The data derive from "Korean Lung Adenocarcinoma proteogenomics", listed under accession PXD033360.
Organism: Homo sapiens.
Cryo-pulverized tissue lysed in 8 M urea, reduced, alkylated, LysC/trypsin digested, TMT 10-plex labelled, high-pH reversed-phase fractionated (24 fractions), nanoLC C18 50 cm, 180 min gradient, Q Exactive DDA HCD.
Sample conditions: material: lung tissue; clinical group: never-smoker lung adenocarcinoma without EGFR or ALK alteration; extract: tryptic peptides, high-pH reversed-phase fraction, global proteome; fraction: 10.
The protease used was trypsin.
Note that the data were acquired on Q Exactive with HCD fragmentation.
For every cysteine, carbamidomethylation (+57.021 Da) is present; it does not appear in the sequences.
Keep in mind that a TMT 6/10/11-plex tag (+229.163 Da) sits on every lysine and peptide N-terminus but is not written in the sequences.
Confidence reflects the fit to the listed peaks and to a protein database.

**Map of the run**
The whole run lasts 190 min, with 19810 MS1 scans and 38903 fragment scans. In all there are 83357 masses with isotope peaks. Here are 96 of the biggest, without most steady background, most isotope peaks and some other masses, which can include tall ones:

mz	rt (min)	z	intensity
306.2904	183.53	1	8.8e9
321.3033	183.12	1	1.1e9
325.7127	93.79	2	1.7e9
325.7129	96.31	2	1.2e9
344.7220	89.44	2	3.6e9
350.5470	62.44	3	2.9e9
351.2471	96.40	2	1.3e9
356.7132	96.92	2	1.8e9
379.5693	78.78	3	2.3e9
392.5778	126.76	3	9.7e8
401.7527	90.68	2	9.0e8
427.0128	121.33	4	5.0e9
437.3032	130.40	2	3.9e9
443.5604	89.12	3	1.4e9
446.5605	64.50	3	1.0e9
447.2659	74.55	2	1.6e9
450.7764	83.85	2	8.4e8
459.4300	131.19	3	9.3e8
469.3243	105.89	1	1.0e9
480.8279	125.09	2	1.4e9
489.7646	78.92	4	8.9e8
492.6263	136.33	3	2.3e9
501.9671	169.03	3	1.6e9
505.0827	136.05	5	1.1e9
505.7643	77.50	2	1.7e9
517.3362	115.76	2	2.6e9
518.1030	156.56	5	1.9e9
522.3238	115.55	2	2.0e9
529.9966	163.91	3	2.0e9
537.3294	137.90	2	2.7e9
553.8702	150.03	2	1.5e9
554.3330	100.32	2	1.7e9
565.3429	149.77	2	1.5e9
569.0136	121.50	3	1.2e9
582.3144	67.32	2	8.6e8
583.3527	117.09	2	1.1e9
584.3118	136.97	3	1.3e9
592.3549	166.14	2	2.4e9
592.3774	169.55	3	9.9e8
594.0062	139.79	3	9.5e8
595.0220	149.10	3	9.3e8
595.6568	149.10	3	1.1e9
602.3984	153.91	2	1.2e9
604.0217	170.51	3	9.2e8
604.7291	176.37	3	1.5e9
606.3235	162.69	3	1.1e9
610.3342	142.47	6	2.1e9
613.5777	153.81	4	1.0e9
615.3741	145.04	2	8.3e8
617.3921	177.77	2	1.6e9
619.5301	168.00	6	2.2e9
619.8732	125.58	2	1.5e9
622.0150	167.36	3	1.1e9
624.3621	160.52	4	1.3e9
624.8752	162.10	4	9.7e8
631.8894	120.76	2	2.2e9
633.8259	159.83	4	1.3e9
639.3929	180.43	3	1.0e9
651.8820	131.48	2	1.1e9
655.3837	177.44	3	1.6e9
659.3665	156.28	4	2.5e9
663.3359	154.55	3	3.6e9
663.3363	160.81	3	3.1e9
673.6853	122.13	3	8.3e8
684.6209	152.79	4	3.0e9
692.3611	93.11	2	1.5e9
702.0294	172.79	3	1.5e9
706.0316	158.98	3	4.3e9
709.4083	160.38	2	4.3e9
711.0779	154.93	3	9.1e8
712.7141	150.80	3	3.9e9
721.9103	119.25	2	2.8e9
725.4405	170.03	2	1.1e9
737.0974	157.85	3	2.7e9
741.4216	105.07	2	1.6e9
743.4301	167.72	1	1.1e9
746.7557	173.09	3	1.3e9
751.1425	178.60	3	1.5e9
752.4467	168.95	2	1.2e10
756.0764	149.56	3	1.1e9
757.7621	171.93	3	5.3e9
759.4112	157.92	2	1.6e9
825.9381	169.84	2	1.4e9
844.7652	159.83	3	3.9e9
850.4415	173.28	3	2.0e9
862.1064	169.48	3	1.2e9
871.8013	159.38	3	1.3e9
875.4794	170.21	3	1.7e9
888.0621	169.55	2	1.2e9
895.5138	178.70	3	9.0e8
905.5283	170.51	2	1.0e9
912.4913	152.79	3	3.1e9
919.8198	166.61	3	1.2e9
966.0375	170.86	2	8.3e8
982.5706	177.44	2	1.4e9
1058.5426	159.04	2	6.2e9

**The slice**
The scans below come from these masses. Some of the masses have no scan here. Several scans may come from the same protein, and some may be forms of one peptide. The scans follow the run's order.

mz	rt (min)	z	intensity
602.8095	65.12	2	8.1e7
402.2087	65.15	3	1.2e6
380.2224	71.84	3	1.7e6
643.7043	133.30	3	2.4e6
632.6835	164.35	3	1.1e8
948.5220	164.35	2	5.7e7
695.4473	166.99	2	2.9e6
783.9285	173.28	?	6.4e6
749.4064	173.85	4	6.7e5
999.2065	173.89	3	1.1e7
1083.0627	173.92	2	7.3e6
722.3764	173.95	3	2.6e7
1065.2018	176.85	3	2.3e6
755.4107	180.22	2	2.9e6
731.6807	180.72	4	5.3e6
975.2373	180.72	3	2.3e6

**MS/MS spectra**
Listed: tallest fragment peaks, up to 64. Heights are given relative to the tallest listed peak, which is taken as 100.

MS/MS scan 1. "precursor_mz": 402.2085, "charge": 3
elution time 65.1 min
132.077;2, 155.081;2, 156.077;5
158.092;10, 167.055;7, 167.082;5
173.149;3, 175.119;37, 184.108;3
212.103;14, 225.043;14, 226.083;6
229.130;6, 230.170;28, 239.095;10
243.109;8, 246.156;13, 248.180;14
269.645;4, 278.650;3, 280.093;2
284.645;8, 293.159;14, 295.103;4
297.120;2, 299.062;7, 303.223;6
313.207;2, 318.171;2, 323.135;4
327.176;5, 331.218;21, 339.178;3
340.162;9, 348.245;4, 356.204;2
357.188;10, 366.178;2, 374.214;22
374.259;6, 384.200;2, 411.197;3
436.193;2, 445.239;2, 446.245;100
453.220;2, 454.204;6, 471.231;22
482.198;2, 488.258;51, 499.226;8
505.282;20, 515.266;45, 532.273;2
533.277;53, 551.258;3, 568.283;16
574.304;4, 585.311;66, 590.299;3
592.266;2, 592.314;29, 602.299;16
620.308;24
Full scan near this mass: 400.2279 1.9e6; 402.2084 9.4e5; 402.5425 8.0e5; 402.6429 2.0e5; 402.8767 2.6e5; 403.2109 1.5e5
Explained peaks:
| m/z | ion |
|---|---|
| 175.119 | y1 |
| 246.156 | y2 |
| 374.214 | y3 |
| 488.258 | y4 |
| 585.311 | y5 |
| 293.159 | y5^2 |
| 331.218 | b1 |
| 446.245 | b2 |
| 533.277 | b3 |
| 620.308 | b4 |
| 158.092 | y1-17 |
| 229.130 | y2-17 |
| 356.204 | y3-18 |
| 357.188 | y3-17 |
| 471.231 | y4-17 |
| 568.283 | y5-17 |
| 284.645 | y5-17^2 |
| 515.266 | b3-18 |
| 602.299 | b4-18 |
| 303.223 | a1 |
| 505.282 | a3 |
| 592.314 | a4 |
| 184.108 | int PN-28 |
| 212.103 | int PN |
| 243.109 | int NQ |
| 340.162 | int PNQ |
| 411.197 | int PNQA |
| 230.170 | whole tag |
Potential peptides:
- TDSSPNQAR [99%]

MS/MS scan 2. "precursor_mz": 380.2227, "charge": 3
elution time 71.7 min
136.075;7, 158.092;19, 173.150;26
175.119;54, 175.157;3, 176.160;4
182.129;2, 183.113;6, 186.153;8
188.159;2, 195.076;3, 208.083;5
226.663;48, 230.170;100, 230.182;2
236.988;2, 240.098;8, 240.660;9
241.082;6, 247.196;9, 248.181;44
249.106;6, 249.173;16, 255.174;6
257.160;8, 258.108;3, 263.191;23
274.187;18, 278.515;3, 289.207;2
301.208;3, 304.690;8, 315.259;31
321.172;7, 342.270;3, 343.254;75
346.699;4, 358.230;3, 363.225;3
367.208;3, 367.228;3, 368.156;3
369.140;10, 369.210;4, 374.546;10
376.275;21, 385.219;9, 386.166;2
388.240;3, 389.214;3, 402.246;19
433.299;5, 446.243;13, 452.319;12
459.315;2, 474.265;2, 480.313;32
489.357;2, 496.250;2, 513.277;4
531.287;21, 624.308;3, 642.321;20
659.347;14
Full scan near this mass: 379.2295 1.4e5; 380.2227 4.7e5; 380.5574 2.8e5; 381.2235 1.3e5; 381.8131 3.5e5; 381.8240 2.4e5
Explained peaks:
| m/z | ion |
|---|---|
| 175.119 | y1 |
| 274.187 | y2 |
| 402.246 | y3 |
| 531.287 | y4 |
| 659.347 | y5 |
| 343.254 | b1 |
| 480.313 | b2 |
| 240.660 | b2^2 |
| 304.690 | b3^2 |
| 369.210 | b4^2 |
| 158.092 | y1-17 |
| 257.160 | y2-17 |
| 385.219 | y3-17 |
| 513.277 | y4-18 |
| 642.321 | y5-17 |
| 321.172 | y5-18^2 |
| 474.265 | b6-17^2 |
| 315.259 | a1 |
| 452.319 | a2 |
| 374.546 | parent-17^3 |
| 240.098 | int QE-18 |
| 258.108 | int QE |
| 368.156 | int QEQ-18 |
| 386.166 | int QEQ |
| 230.170 | whole tag |
Potential peptides:
- LHQEQVR [99%]

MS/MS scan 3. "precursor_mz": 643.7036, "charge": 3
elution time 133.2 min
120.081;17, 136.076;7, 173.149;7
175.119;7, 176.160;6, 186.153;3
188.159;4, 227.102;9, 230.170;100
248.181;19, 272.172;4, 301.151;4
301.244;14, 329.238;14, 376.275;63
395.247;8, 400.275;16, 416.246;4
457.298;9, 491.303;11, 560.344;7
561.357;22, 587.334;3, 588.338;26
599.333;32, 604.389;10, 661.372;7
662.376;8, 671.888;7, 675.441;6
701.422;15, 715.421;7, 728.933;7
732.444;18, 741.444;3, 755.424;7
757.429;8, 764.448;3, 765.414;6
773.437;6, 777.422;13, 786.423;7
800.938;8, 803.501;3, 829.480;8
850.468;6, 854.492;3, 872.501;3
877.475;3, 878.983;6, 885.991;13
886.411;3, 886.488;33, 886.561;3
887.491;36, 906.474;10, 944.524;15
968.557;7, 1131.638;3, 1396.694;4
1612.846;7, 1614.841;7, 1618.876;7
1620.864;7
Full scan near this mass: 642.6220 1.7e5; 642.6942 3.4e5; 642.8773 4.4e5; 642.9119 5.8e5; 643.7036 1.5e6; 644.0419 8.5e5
Explained peaks:
| m/z | ion |
|---|---|
| 376.275 | y1 |
| 491.303 | y2 |
| 604.389 | y3 |
| 732.444 | y4 |
| 944.524 | y6 |
| 765.414 | y11^2 |
| 800.938 | y12^2 |
| 329.238 | b1 |
| 400.275 | b2 |
| 457.298 | b3 |
| 588.338 | b4 |
| 701.422 | b5 |
| 829.480 | b6 |
| 599.333 | b9^2 |
| 777.422 | b12^2 |
| 715.421 | y4-17 |
| 968.557 | b7-17 |
| 301.244 | a1 |
| 560.344 | a4 |
| 230.170 | whole tag |
Potential peptides:
- VAGMLQRPDQLDK [99%]

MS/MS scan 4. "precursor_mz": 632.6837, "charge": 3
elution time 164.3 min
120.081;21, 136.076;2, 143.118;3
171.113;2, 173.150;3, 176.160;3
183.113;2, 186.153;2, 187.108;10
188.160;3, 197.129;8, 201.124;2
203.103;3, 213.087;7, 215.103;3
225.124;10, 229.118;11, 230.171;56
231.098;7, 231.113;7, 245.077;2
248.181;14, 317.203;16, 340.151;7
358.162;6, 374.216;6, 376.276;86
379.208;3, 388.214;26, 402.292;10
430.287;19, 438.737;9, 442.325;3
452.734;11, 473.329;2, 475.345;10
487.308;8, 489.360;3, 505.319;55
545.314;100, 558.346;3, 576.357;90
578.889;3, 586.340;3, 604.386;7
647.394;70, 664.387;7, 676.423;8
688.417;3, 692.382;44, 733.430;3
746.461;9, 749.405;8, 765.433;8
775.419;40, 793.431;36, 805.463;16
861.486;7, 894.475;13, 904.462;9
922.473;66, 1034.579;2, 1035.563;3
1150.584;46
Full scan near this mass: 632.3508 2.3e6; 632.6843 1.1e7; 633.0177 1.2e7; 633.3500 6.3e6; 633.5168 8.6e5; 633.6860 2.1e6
Explained peaks:
| m/z | ion |
|---|---|
| 376.276 | y1 |
| 505.319 | y2 |
| 576.357 | y3 |
| 647.394 | y4 |
| 746.461 | y5 |
| 861.486 | y6 |
| 317.203 | b1 |
| 430.287 | b2 |
| 545.314 | b3 |
| 692.382 | b4 |
| 793.431 | b5 |
| 922.473 | b6 |
| 1035.563 | b7 |
| 1150.584 | b8 |
| 487.308 | y2-18 |
| 558.346 | y3-18 |
| 775.419 | b5-18 |
| 904.462 | b6-18 |
| 402.292 | a2 |
| 664.387 | a4 |
| 765.433 | a5 |
| 894.475 | a6 |
| 143.118 | int VA-28 |
| 171.113 | int VA |
| 187.108 | int DV-28 |
| 201.124 | int LD-28 |
| 203.103 | int TE-28 |
| 213.087 | int TE-18 |
| 215.103 | int DV |
| 229.118 | int LD |
| 231.098 | int TE |
| 340.151 | int ELD-18 |
| 358.162 | int ELD |
| 120.081 | immonium F |
| 230.171 | whole tag |
Potential peptides:
- SLDFTELDVAAEK [99%]

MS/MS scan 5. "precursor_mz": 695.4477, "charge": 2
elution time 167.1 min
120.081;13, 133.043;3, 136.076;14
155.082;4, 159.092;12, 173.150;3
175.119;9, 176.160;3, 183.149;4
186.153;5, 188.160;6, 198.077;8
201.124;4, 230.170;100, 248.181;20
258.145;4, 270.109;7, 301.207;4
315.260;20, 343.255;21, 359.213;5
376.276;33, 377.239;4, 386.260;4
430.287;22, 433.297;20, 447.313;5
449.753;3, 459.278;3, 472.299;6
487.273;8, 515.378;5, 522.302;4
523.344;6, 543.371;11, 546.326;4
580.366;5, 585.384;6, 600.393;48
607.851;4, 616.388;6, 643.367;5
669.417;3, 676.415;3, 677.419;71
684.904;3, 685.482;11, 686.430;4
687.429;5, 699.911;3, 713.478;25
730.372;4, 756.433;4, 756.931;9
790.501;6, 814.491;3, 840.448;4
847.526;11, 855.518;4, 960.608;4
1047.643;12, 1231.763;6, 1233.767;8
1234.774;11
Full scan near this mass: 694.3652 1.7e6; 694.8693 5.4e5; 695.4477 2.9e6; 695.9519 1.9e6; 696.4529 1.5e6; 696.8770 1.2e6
Explained peaks:
| m/z | ion |
|---|---|
| 376.276 | y1 |
| 433.297 | y2 |
| 580.366 | y3 |
| 677.419 | y4 |
| 790.501 | y5 |
| 847.526 | y6 |
| 960.608 | y7 |
| 1047.643 | y8 |
| 343.255 | b1 |
| 430.287 | b2 |
| 543.371 | b3 |
| 600.393 | b4 |
| 713.478 | b5 |
| 472.299 | y7-17^2 |
| 315.260 | a1 |
| 515.378 | a3 |
| 685.482 | a5 |
| 201.124 | int SL |
| 258.145 | int SLG |
| 120.081 | immonium F |
| 230.170 | whole tag |
Potential peptides:
- ISLGLPFGK [99%]

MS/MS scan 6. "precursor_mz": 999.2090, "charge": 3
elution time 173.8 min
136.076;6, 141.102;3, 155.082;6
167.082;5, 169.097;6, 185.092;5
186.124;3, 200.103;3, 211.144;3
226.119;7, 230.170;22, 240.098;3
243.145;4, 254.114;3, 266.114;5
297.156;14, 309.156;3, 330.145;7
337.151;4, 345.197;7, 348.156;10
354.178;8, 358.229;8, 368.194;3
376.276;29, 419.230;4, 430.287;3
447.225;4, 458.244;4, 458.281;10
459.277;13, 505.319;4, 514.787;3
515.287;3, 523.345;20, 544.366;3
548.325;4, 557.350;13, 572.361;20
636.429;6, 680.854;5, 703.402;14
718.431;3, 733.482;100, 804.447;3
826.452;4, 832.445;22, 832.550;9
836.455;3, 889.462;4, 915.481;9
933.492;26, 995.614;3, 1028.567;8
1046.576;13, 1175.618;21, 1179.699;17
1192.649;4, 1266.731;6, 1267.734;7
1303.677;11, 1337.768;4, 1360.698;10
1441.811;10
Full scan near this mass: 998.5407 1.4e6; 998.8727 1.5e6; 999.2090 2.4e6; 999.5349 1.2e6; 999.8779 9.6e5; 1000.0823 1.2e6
Explained peaks:
| m/z | ion |
|---|---|
| 376.276 | y1 |
| 523.345 | y2 |
| 636.429 | y3 |
| 733.482 | y4 |
| 832.550 | y5 |
| 995.614 | y6 |
| 1179.699 | y8 |
| 1266.731 | y9 |
| 1337.768 | y10 |
| 358.229 | b1 |
| 459.277 | b2 |
| 572.361 | b3 |
| 703.402 | b4 |
| 832.445 | b5 |
| 933.492 | b6 |
| 1046.576 | b7 |
| 1175.618 | b8 |
| 1303.677 | b9 |
| 1360.698 | b10 |
| 915.481 | b6-18 |
| 1028.567 | b7-18 |
| 544.366 | a3 |
| 804.447 | a5 |
| 141.102 | int PA-28 |
| 155.082 | int GP |
| 167.082 | int SP-18 |
| 169.097 | int PA |
| 185.092 | int SP |
| 200.103 | int AQ |
| 211.144 | int PL |
| 226.119 | int GPA |
| 297.156 | int PAQ |
| 330.145 | int PSY-18 |
| 348.156 | int PSY |
| 354.178 | int QGPA |
| 368.194 | int PAQA |
| 447.225 | int PSYV |
| 136.076 | immonium Y |
| 230.170 | whole tag |
| 1267.734 | y9 M+1 |
Potential peptides:
- QTIMETLEQGPAQASPSYVPLFK picked at isotope +2 [99%]

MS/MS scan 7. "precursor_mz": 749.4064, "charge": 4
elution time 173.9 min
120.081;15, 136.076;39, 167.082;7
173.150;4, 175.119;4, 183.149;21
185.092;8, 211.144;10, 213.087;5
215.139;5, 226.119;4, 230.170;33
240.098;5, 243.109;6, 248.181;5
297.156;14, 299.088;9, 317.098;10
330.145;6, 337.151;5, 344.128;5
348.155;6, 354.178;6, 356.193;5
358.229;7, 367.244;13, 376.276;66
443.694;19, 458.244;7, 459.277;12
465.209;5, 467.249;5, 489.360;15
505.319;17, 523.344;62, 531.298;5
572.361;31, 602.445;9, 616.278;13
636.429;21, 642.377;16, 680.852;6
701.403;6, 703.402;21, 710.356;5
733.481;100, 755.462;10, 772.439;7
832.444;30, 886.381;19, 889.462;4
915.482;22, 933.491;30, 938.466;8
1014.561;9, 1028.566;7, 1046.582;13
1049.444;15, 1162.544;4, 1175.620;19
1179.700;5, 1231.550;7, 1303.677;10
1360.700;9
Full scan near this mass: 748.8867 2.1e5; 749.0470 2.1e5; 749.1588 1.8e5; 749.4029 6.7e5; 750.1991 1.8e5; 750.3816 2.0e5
Explained peaks:
| m/z | ion |
|---|---|
| 376.276 | y1 |
| 523.344 | y2 |
| 636.429 | y3 |
| 733.481 | y4 |
| 367.244 | y4^2 |
| 1179.700 | y8 |
| 358.229 | b1 |
| 459.277 | b2 |
| 572.361 | b3 |
| 703.402 | b4 |
| 832.444 | b5 |
| 933.491 | b6 |
| 1046.582 | b7 |
| 1175.620 | b8 |
| 1303.677 | b9 |
| 1360.700 | b10 |
| 915.482 | b6-18 |
| 1028.566 | b7-18 |
| 167.082 | int SP-18 |
| 183.149 | int PL-28 |
| 185.092 | int SP |
| 211.144 | int PL |
| 215.139 | int TI |
| 226.119 | int GPA |
| 297.156 | int PAQ |
| 330.145 | int PSY-18 |
| 348.155 | int PSY |
| 354.178 | int QGPA |
| 120.081 | immonium F |
| 136.076 | immonium Y |
| 230.170 | whole tag |
Potential peptides:
- QTIMETLEQGPAQASPSYVPLFK picked at isotope +1 [98%]

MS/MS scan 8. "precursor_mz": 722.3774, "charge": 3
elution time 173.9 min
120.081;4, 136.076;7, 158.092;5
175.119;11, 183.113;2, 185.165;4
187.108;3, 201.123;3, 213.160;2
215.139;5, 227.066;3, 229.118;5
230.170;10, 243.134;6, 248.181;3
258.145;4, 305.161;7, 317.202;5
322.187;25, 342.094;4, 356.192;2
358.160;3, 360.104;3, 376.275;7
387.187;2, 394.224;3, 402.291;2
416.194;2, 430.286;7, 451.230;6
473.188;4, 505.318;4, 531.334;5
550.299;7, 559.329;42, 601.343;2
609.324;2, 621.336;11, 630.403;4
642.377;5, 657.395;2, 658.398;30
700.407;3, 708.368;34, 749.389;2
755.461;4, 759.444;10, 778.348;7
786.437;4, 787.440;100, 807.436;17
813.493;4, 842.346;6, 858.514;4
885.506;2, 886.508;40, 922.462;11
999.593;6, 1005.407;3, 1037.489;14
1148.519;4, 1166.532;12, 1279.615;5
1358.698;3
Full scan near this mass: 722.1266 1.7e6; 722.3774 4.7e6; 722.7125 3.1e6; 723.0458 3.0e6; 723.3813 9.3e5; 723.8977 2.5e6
Explained peaks:
| m/z | ion |
|---|---|
| 175.119 | y1 |
| 322.187 | y2 |
| 451.230 | y3 |
| 550.299 | y4 |
| 621.336 | y5 |
| 708.368 | y6 |
| 807.436 | y7 |
| 922.462 | y8 |
| 1037.489 | y9 |
| 1166.532 | y10 |
| 1279.615 | y11 |
| 317.202 | b1 |
| 430.286 | b2 |
| 559.329 | b3 |
| 658.398 | b4 |
| 787.440 | b5 |
| 886.508 | b6 |
| 999.593 | b7 |
| 1358.698 | b10 |
| 158.092 | y1-17 |
| 305.161 | y2-17 |
| 1148.519 | y10-18 |
| 402.291 | a2 |
| 531.334 | a3 |
| 630.403 | a4 |
| 759.444 | a5 |
| 858.514 | a6 |
| 185.165 | int VL-28 |
| 187.108 | int VS |
| 201.123 | int EV-28 |
| 213.160 | int VL |
| 215.139 | int LE-28 |
| 229.118 | int EV |
| 243.134 | int LE |
| 258.145 | int VSA |
| 342.094 | int EDD-18 |
| 358.160 | int EVE |
| 360.104 | int EDD |
| 387.187 | int SAVE |
| 473.188 | int LEDD |
| 120.081 | immonium F |
| 230.170 | whole tag |
Potential peptides:
- SLEVEVLEDDVSAVEFR [99%]

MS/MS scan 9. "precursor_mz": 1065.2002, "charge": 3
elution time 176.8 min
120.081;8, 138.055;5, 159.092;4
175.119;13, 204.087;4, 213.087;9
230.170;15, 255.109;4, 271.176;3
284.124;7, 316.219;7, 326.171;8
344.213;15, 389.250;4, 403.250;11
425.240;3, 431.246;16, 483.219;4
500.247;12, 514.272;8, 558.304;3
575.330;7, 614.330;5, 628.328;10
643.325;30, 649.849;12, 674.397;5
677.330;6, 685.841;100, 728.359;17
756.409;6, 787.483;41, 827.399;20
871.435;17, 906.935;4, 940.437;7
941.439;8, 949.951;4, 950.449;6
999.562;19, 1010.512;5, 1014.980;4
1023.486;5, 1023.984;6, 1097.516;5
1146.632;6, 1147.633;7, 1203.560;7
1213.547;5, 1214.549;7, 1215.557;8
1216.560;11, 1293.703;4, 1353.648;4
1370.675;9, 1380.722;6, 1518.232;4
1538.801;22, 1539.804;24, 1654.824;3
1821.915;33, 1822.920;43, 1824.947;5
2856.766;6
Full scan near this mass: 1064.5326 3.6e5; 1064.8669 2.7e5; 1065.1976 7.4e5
Explained peaks:
| m/z | ion |
|---|---|
| 175.119 | y1 |
| 389.250 | y3 |
| 575.330 | y4 |
| 674.397 | y5 |
| 787.483 | y6 |
| 999.562 | y8 |
| 1146.632 | y9 |
| 1293.703 | y10 |
| 1380.722 | y11 |
| 1538.801 | y13 |
| 1821.915 | y16 |
| 344.213 | b1 |
| 431.246 | b2 |
| 643.325 | b4 |
| 756.409 | b5 |
| 871.435 | b6 |
| 514.272 | b7^2 |
| 628.328 | b9^2 |
| 1370.675 | b10 |
| 685.841 | b10^2 |
| 827.399 | b13^2 |
| 949.951 | b16^2 |
| 1023.486 | b17^2 |
| 271.176 | y2-17 |
| 558.304 | y4-17 |
| 1010.512 | b7-17 |
| 1353.648 | b10-17 |
| 677.330 | b10-17^2 |
| 941.439 | b16-17^2 |
| 1014.980 | b17-17^2 |
| 316.219 | a1 |
| 403.250 | a2 |
| 213.087 | int PD |
| 284.124 | int DPA |
| 326.171 | int PDL |
| 425.240 | int PDLV |
| 500.247 | int DLDR |
| 120.081 | immonium F |
| 159.092 | immonium W |
| 230.170 | whole tag |
| 950.449 | b16^2 M+1 |
| 1023.984 | b17^2 M+1 |
| 1147.633 | y9 M+1 |
| 1539.804 | y13 M+1 |
| 1822.920 | y16 M+1 |
Potential peptides:
- NSPDLDRVEDPADSASFFPDLVWTLR picked at isotope +2 [99%]

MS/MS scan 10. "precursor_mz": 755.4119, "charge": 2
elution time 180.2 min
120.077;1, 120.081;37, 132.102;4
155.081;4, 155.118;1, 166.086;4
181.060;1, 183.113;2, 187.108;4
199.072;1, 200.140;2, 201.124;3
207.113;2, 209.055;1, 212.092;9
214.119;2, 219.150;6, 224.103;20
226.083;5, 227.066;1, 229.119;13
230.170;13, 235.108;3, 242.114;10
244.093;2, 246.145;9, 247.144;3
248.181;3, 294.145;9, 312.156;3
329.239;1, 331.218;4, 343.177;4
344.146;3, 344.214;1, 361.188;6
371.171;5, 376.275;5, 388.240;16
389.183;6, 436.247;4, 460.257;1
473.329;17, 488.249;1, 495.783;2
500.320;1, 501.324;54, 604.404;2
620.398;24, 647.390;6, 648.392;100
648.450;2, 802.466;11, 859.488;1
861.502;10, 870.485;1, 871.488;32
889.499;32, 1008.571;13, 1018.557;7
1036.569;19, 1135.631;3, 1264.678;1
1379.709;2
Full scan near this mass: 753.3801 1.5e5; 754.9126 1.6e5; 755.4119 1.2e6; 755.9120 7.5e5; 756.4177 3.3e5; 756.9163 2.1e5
Explained peaks:
| m/z | ion |
|---|---|
| 132.102 | y1 |
| 246.145 | y2 |
| 331.218 | b1 |
| 388.240 | b2 |
| 501.324 | b3 |
| 648.392 | b4 |
| 802.466 | b6 |
| 889.499 | b7 |
| 1036.569 | b8 |
| 1135.631 | b9 |
| 1264.678 | b10 |
| 229.119 | y2-17 |
| 871.488 | b7-18 |
| 1018.557 | b8-18 |
| 473.329 | a3 |
| 620.398 | a4 |
| 861.502 | a7 |
| 1008.571 | a8 |
| 155.081 | int PG |
| 207.113 | int SF-28 |
| 219.150 | int FV-28 |
| 224.103 | int PGS-18 |
| 226.083 | int EN-18 |
| 235.108 | int SF |
| 242.114 | int PGS |
| 244.093 | int EN |
| 247.144 | int FV |
| 389.183 | int FPGS |
| 488.249 | int PGSFV |
| 120.081 | immonium F |
| 230.170 | whole tag |
Potential peptides:
- TGLFPGSFVENI [99%]

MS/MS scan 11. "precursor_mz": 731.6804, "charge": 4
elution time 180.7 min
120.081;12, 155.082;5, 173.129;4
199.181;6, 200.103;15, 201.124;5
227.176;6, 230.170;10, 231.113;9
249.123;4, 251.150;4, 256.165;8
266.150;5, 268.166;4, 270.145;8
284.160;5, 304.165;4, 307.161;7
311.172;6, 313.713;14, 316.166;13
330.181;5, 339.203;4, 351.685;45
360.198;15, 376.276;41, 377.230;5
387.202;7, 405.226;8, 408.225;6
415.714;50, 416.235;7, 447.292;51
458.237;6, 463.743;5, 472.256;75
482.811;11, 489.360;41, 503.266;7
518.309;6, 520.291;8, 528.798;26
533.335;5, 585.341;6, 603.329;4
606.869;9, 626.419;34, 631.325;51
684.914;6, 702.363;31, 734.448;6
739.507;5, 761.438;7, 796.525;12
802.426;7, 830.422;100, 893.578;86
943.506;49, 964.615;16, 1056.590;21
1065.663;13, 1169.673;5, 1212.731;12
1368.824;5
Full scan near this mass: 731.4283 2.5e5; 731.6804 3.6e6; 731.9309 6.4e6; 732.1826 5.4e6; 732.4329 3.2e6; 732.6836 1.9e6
Explained peaks:
| m/z | ion |
|---|---|
| 376.276 | y1 |
| 489.360 | y2 |
| 626.419 | y3 |
| 313.713 | y3^2 |
| 739.507 | y4 |
| 796.525 | y5 |
| 893.578 | y6 |
| 447.292 | y6^2 |
| 964.615 | y7 |
| 482.811 | y7^2 |
| 1065.663 | y8 |
| 533.335 | y8^2 |
| 1212.731 | y9 |
| 606.869 | y9^2 |
| 1368.824 | y11 |
| 684.914 | y11^2 |
| 734.448 | y12^2 |
| 416.235 | b2 |
| 503.266 | b3 |
| 631.325 | b4 |
| 702.363 | b5 |
| 830.422 | b6 |
| 943.506 | b7 |
| 1056.590 | b8 |
| 1169.673 | b9 |
| 603.329 | a4 |
| 802.426 | a6 |
| 155.082 | int PG |
| 173.129 | int LS-28 |
| 199.181 | int LL-28 |
| 200.103 | int QA |
| 201.124 | int LS |
| 227.176 | int LL |
| 231.113 | int FT-18 |
| 249.123 | int FT |
| 251.150 | int LH |
| 256.165 | int VVG |
| 268.166 | int PGL |
| 270.145 | int TAP |
| 304.165 | int GVF |
| 339.203 | int APGL |
| 405.226 | int PGLH |
| 518.309 | int PGLHL |
| 120.081 | immonium F |
| 230.170 | whole tag |
Potential peptides:
- ADSQAQLLLSTVVGVFTAPGLHLK [99%]

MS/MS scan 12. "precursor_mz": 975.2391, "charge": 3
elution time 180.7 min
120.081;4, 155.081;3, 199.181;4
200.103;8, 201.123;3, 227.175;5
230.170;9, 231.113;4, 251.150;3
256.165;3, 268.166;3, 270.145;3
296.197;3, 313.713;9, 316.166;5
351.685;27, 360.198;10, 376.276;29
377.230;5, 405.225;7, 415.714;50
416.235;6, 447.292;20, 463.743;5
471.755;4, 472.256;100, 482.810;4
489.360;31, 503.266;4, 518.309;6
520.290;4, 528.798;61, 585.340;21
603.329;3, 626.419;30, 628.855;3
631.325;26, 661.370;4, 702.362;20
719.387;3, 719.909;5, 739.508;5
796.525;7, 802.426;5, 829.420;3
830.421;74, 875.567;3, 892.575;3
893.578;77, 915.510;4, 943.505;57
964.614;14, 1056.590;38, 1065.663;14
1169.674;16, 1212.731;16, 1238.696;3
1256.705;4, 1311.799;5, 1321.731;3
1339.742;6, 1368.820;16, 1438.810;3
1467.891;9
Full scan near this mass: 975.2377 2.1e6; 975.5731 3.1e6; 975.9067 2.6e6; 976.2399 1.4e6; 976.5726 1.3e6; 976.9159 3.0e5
Same neutral mass as scan 11, in a different charge state and at about the same time. Shared peaks include that scan's y5, y6, y6^2, y7, y7^2, y8, y9 and y11.
Explained peaks:
| m/z | ion |
|---|---|
| 376.276 | y1 |
| 489.360 | y2 |
| 626.419 | y3 |
| 313.713 | y3^2 |
| 739.508 | y4 |
| 796.525 | y5 |
| 893.578 | y6 |
| 447.292 | y6^2 |
| 964.614 | y7 |
| 482.810 | y7^2 |
| 1065.663 | y8 |
| 1212.731 | y9 |
| 1311.799 | y10 |
| 1368.820 | y11 |
| 1467.891 | y12 |
| 416.235 | b2 |
| 503.266 | b3 |
| 631.325 | b4 |
| 702.362 | b5 |
| 830.421 | b6 |
| 943.505 | b7 |
| 1056.590 | b8 |
| 1169.674 | b9 |
| 1256.705 | b10 |
| 1238.696 | b10-18 |
| 1339.742 | b11-18 |
| 1438.810 | b12-18 |
| 603.329 | a4 |
| 802.426 | a6 |
| 915.510 | a7 |
| 155.081 | int PG |
| 199.181 | int LL-28 |
| 200.103 | int QA |
| 201.123 | int LS |
| 227.175 | int LL |
| 251.150 | int LH |
| 256.165 | int VVG |
| 268.166 | int PGL |
| 270.145 | int TAP |
| 405.225 | int PGLH |
| 518.309 | int PGLHL |
| 120.081 | immonium F |
| 230.170 | whole tag |
Potential peptides:
- ADSQAQLLLSTVVGVFTAPGLHLK [99%]

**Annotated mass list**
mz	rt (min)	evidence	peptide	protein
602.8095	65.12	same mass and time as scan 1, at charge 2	TDSSPNQAR	PTBP1
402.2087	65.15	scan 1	TDSSPNQAR	PTBP1
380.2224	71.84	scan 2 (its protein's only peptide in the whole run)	LHQEQVR	GBP5 (rests on one peptide)
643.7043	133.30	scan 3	VAGMLQRPDQLDK	EXOC3
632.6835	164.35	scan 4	SLDFTELDVAAEK	AGT
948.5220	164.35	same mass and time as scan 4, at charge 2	SLDFTELDVAAEK	AGT
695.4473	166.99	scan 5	ISLGLPFGK	PTBP1 (or a close relative)
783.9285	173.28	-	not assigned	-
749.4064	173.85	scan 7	QTIMETLEQGPAQASPSYVPLFK picked at isotope +1	EXOC3
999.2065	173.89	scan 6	QTIMETLEQGPAQASPSYVPLFK picked at isotope +2	EXOC3
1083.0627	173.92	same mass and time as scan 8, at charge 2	SLEVEVLEDDVSAVEFR	NOMO2 (or a close relative)
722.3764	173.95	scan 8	SLEVEVLEDDVSAVEFR	NOMO2 (or a close relative)
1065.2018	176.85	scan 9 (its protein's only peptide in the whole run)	NSPDLDRVEDPADSASFFPDLVWTLR picked at isotope +2	GBP5 (rests on one peptide)
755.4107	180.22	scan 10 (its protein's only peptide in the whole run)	TGLFPGSFVENI	SH3RF1 (rests on one peptide)
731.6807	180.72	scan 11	ADSQAQLLLSTVVGVFTAPGLHLK	AGT
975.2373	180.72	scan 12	ADSQAQLLLSTVVGVFTAPGLHLK	AGT

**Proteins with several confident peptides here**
- Scans 1 and 5: 2 peptides of Polypyrimidine tract-binding protein 1 (PTBP1, P26599). These scans cover residues 76-84 and 138-146 of its 557 residues. 1 of the peptides could also come from a close relative.
- Scans 2 and 9: 2 peptides of Guanylate-binding protein 5 (GBP5, Q96PP8). These scans cover residues 156-181 and 521-527 of its 586 residues.
- Scans 3, 6 and 7: 2 peptides of Exocyst complex component 3 (EXOC3, O60645). These scans cover residues 16-28 and 709-731 of its 745 residues.
- Scans 4, 11 and 12: 2 peptides of Angiotensinogen (AGT, P01019). These scans cover residues 188-211 and 229-241 of its 476 residues.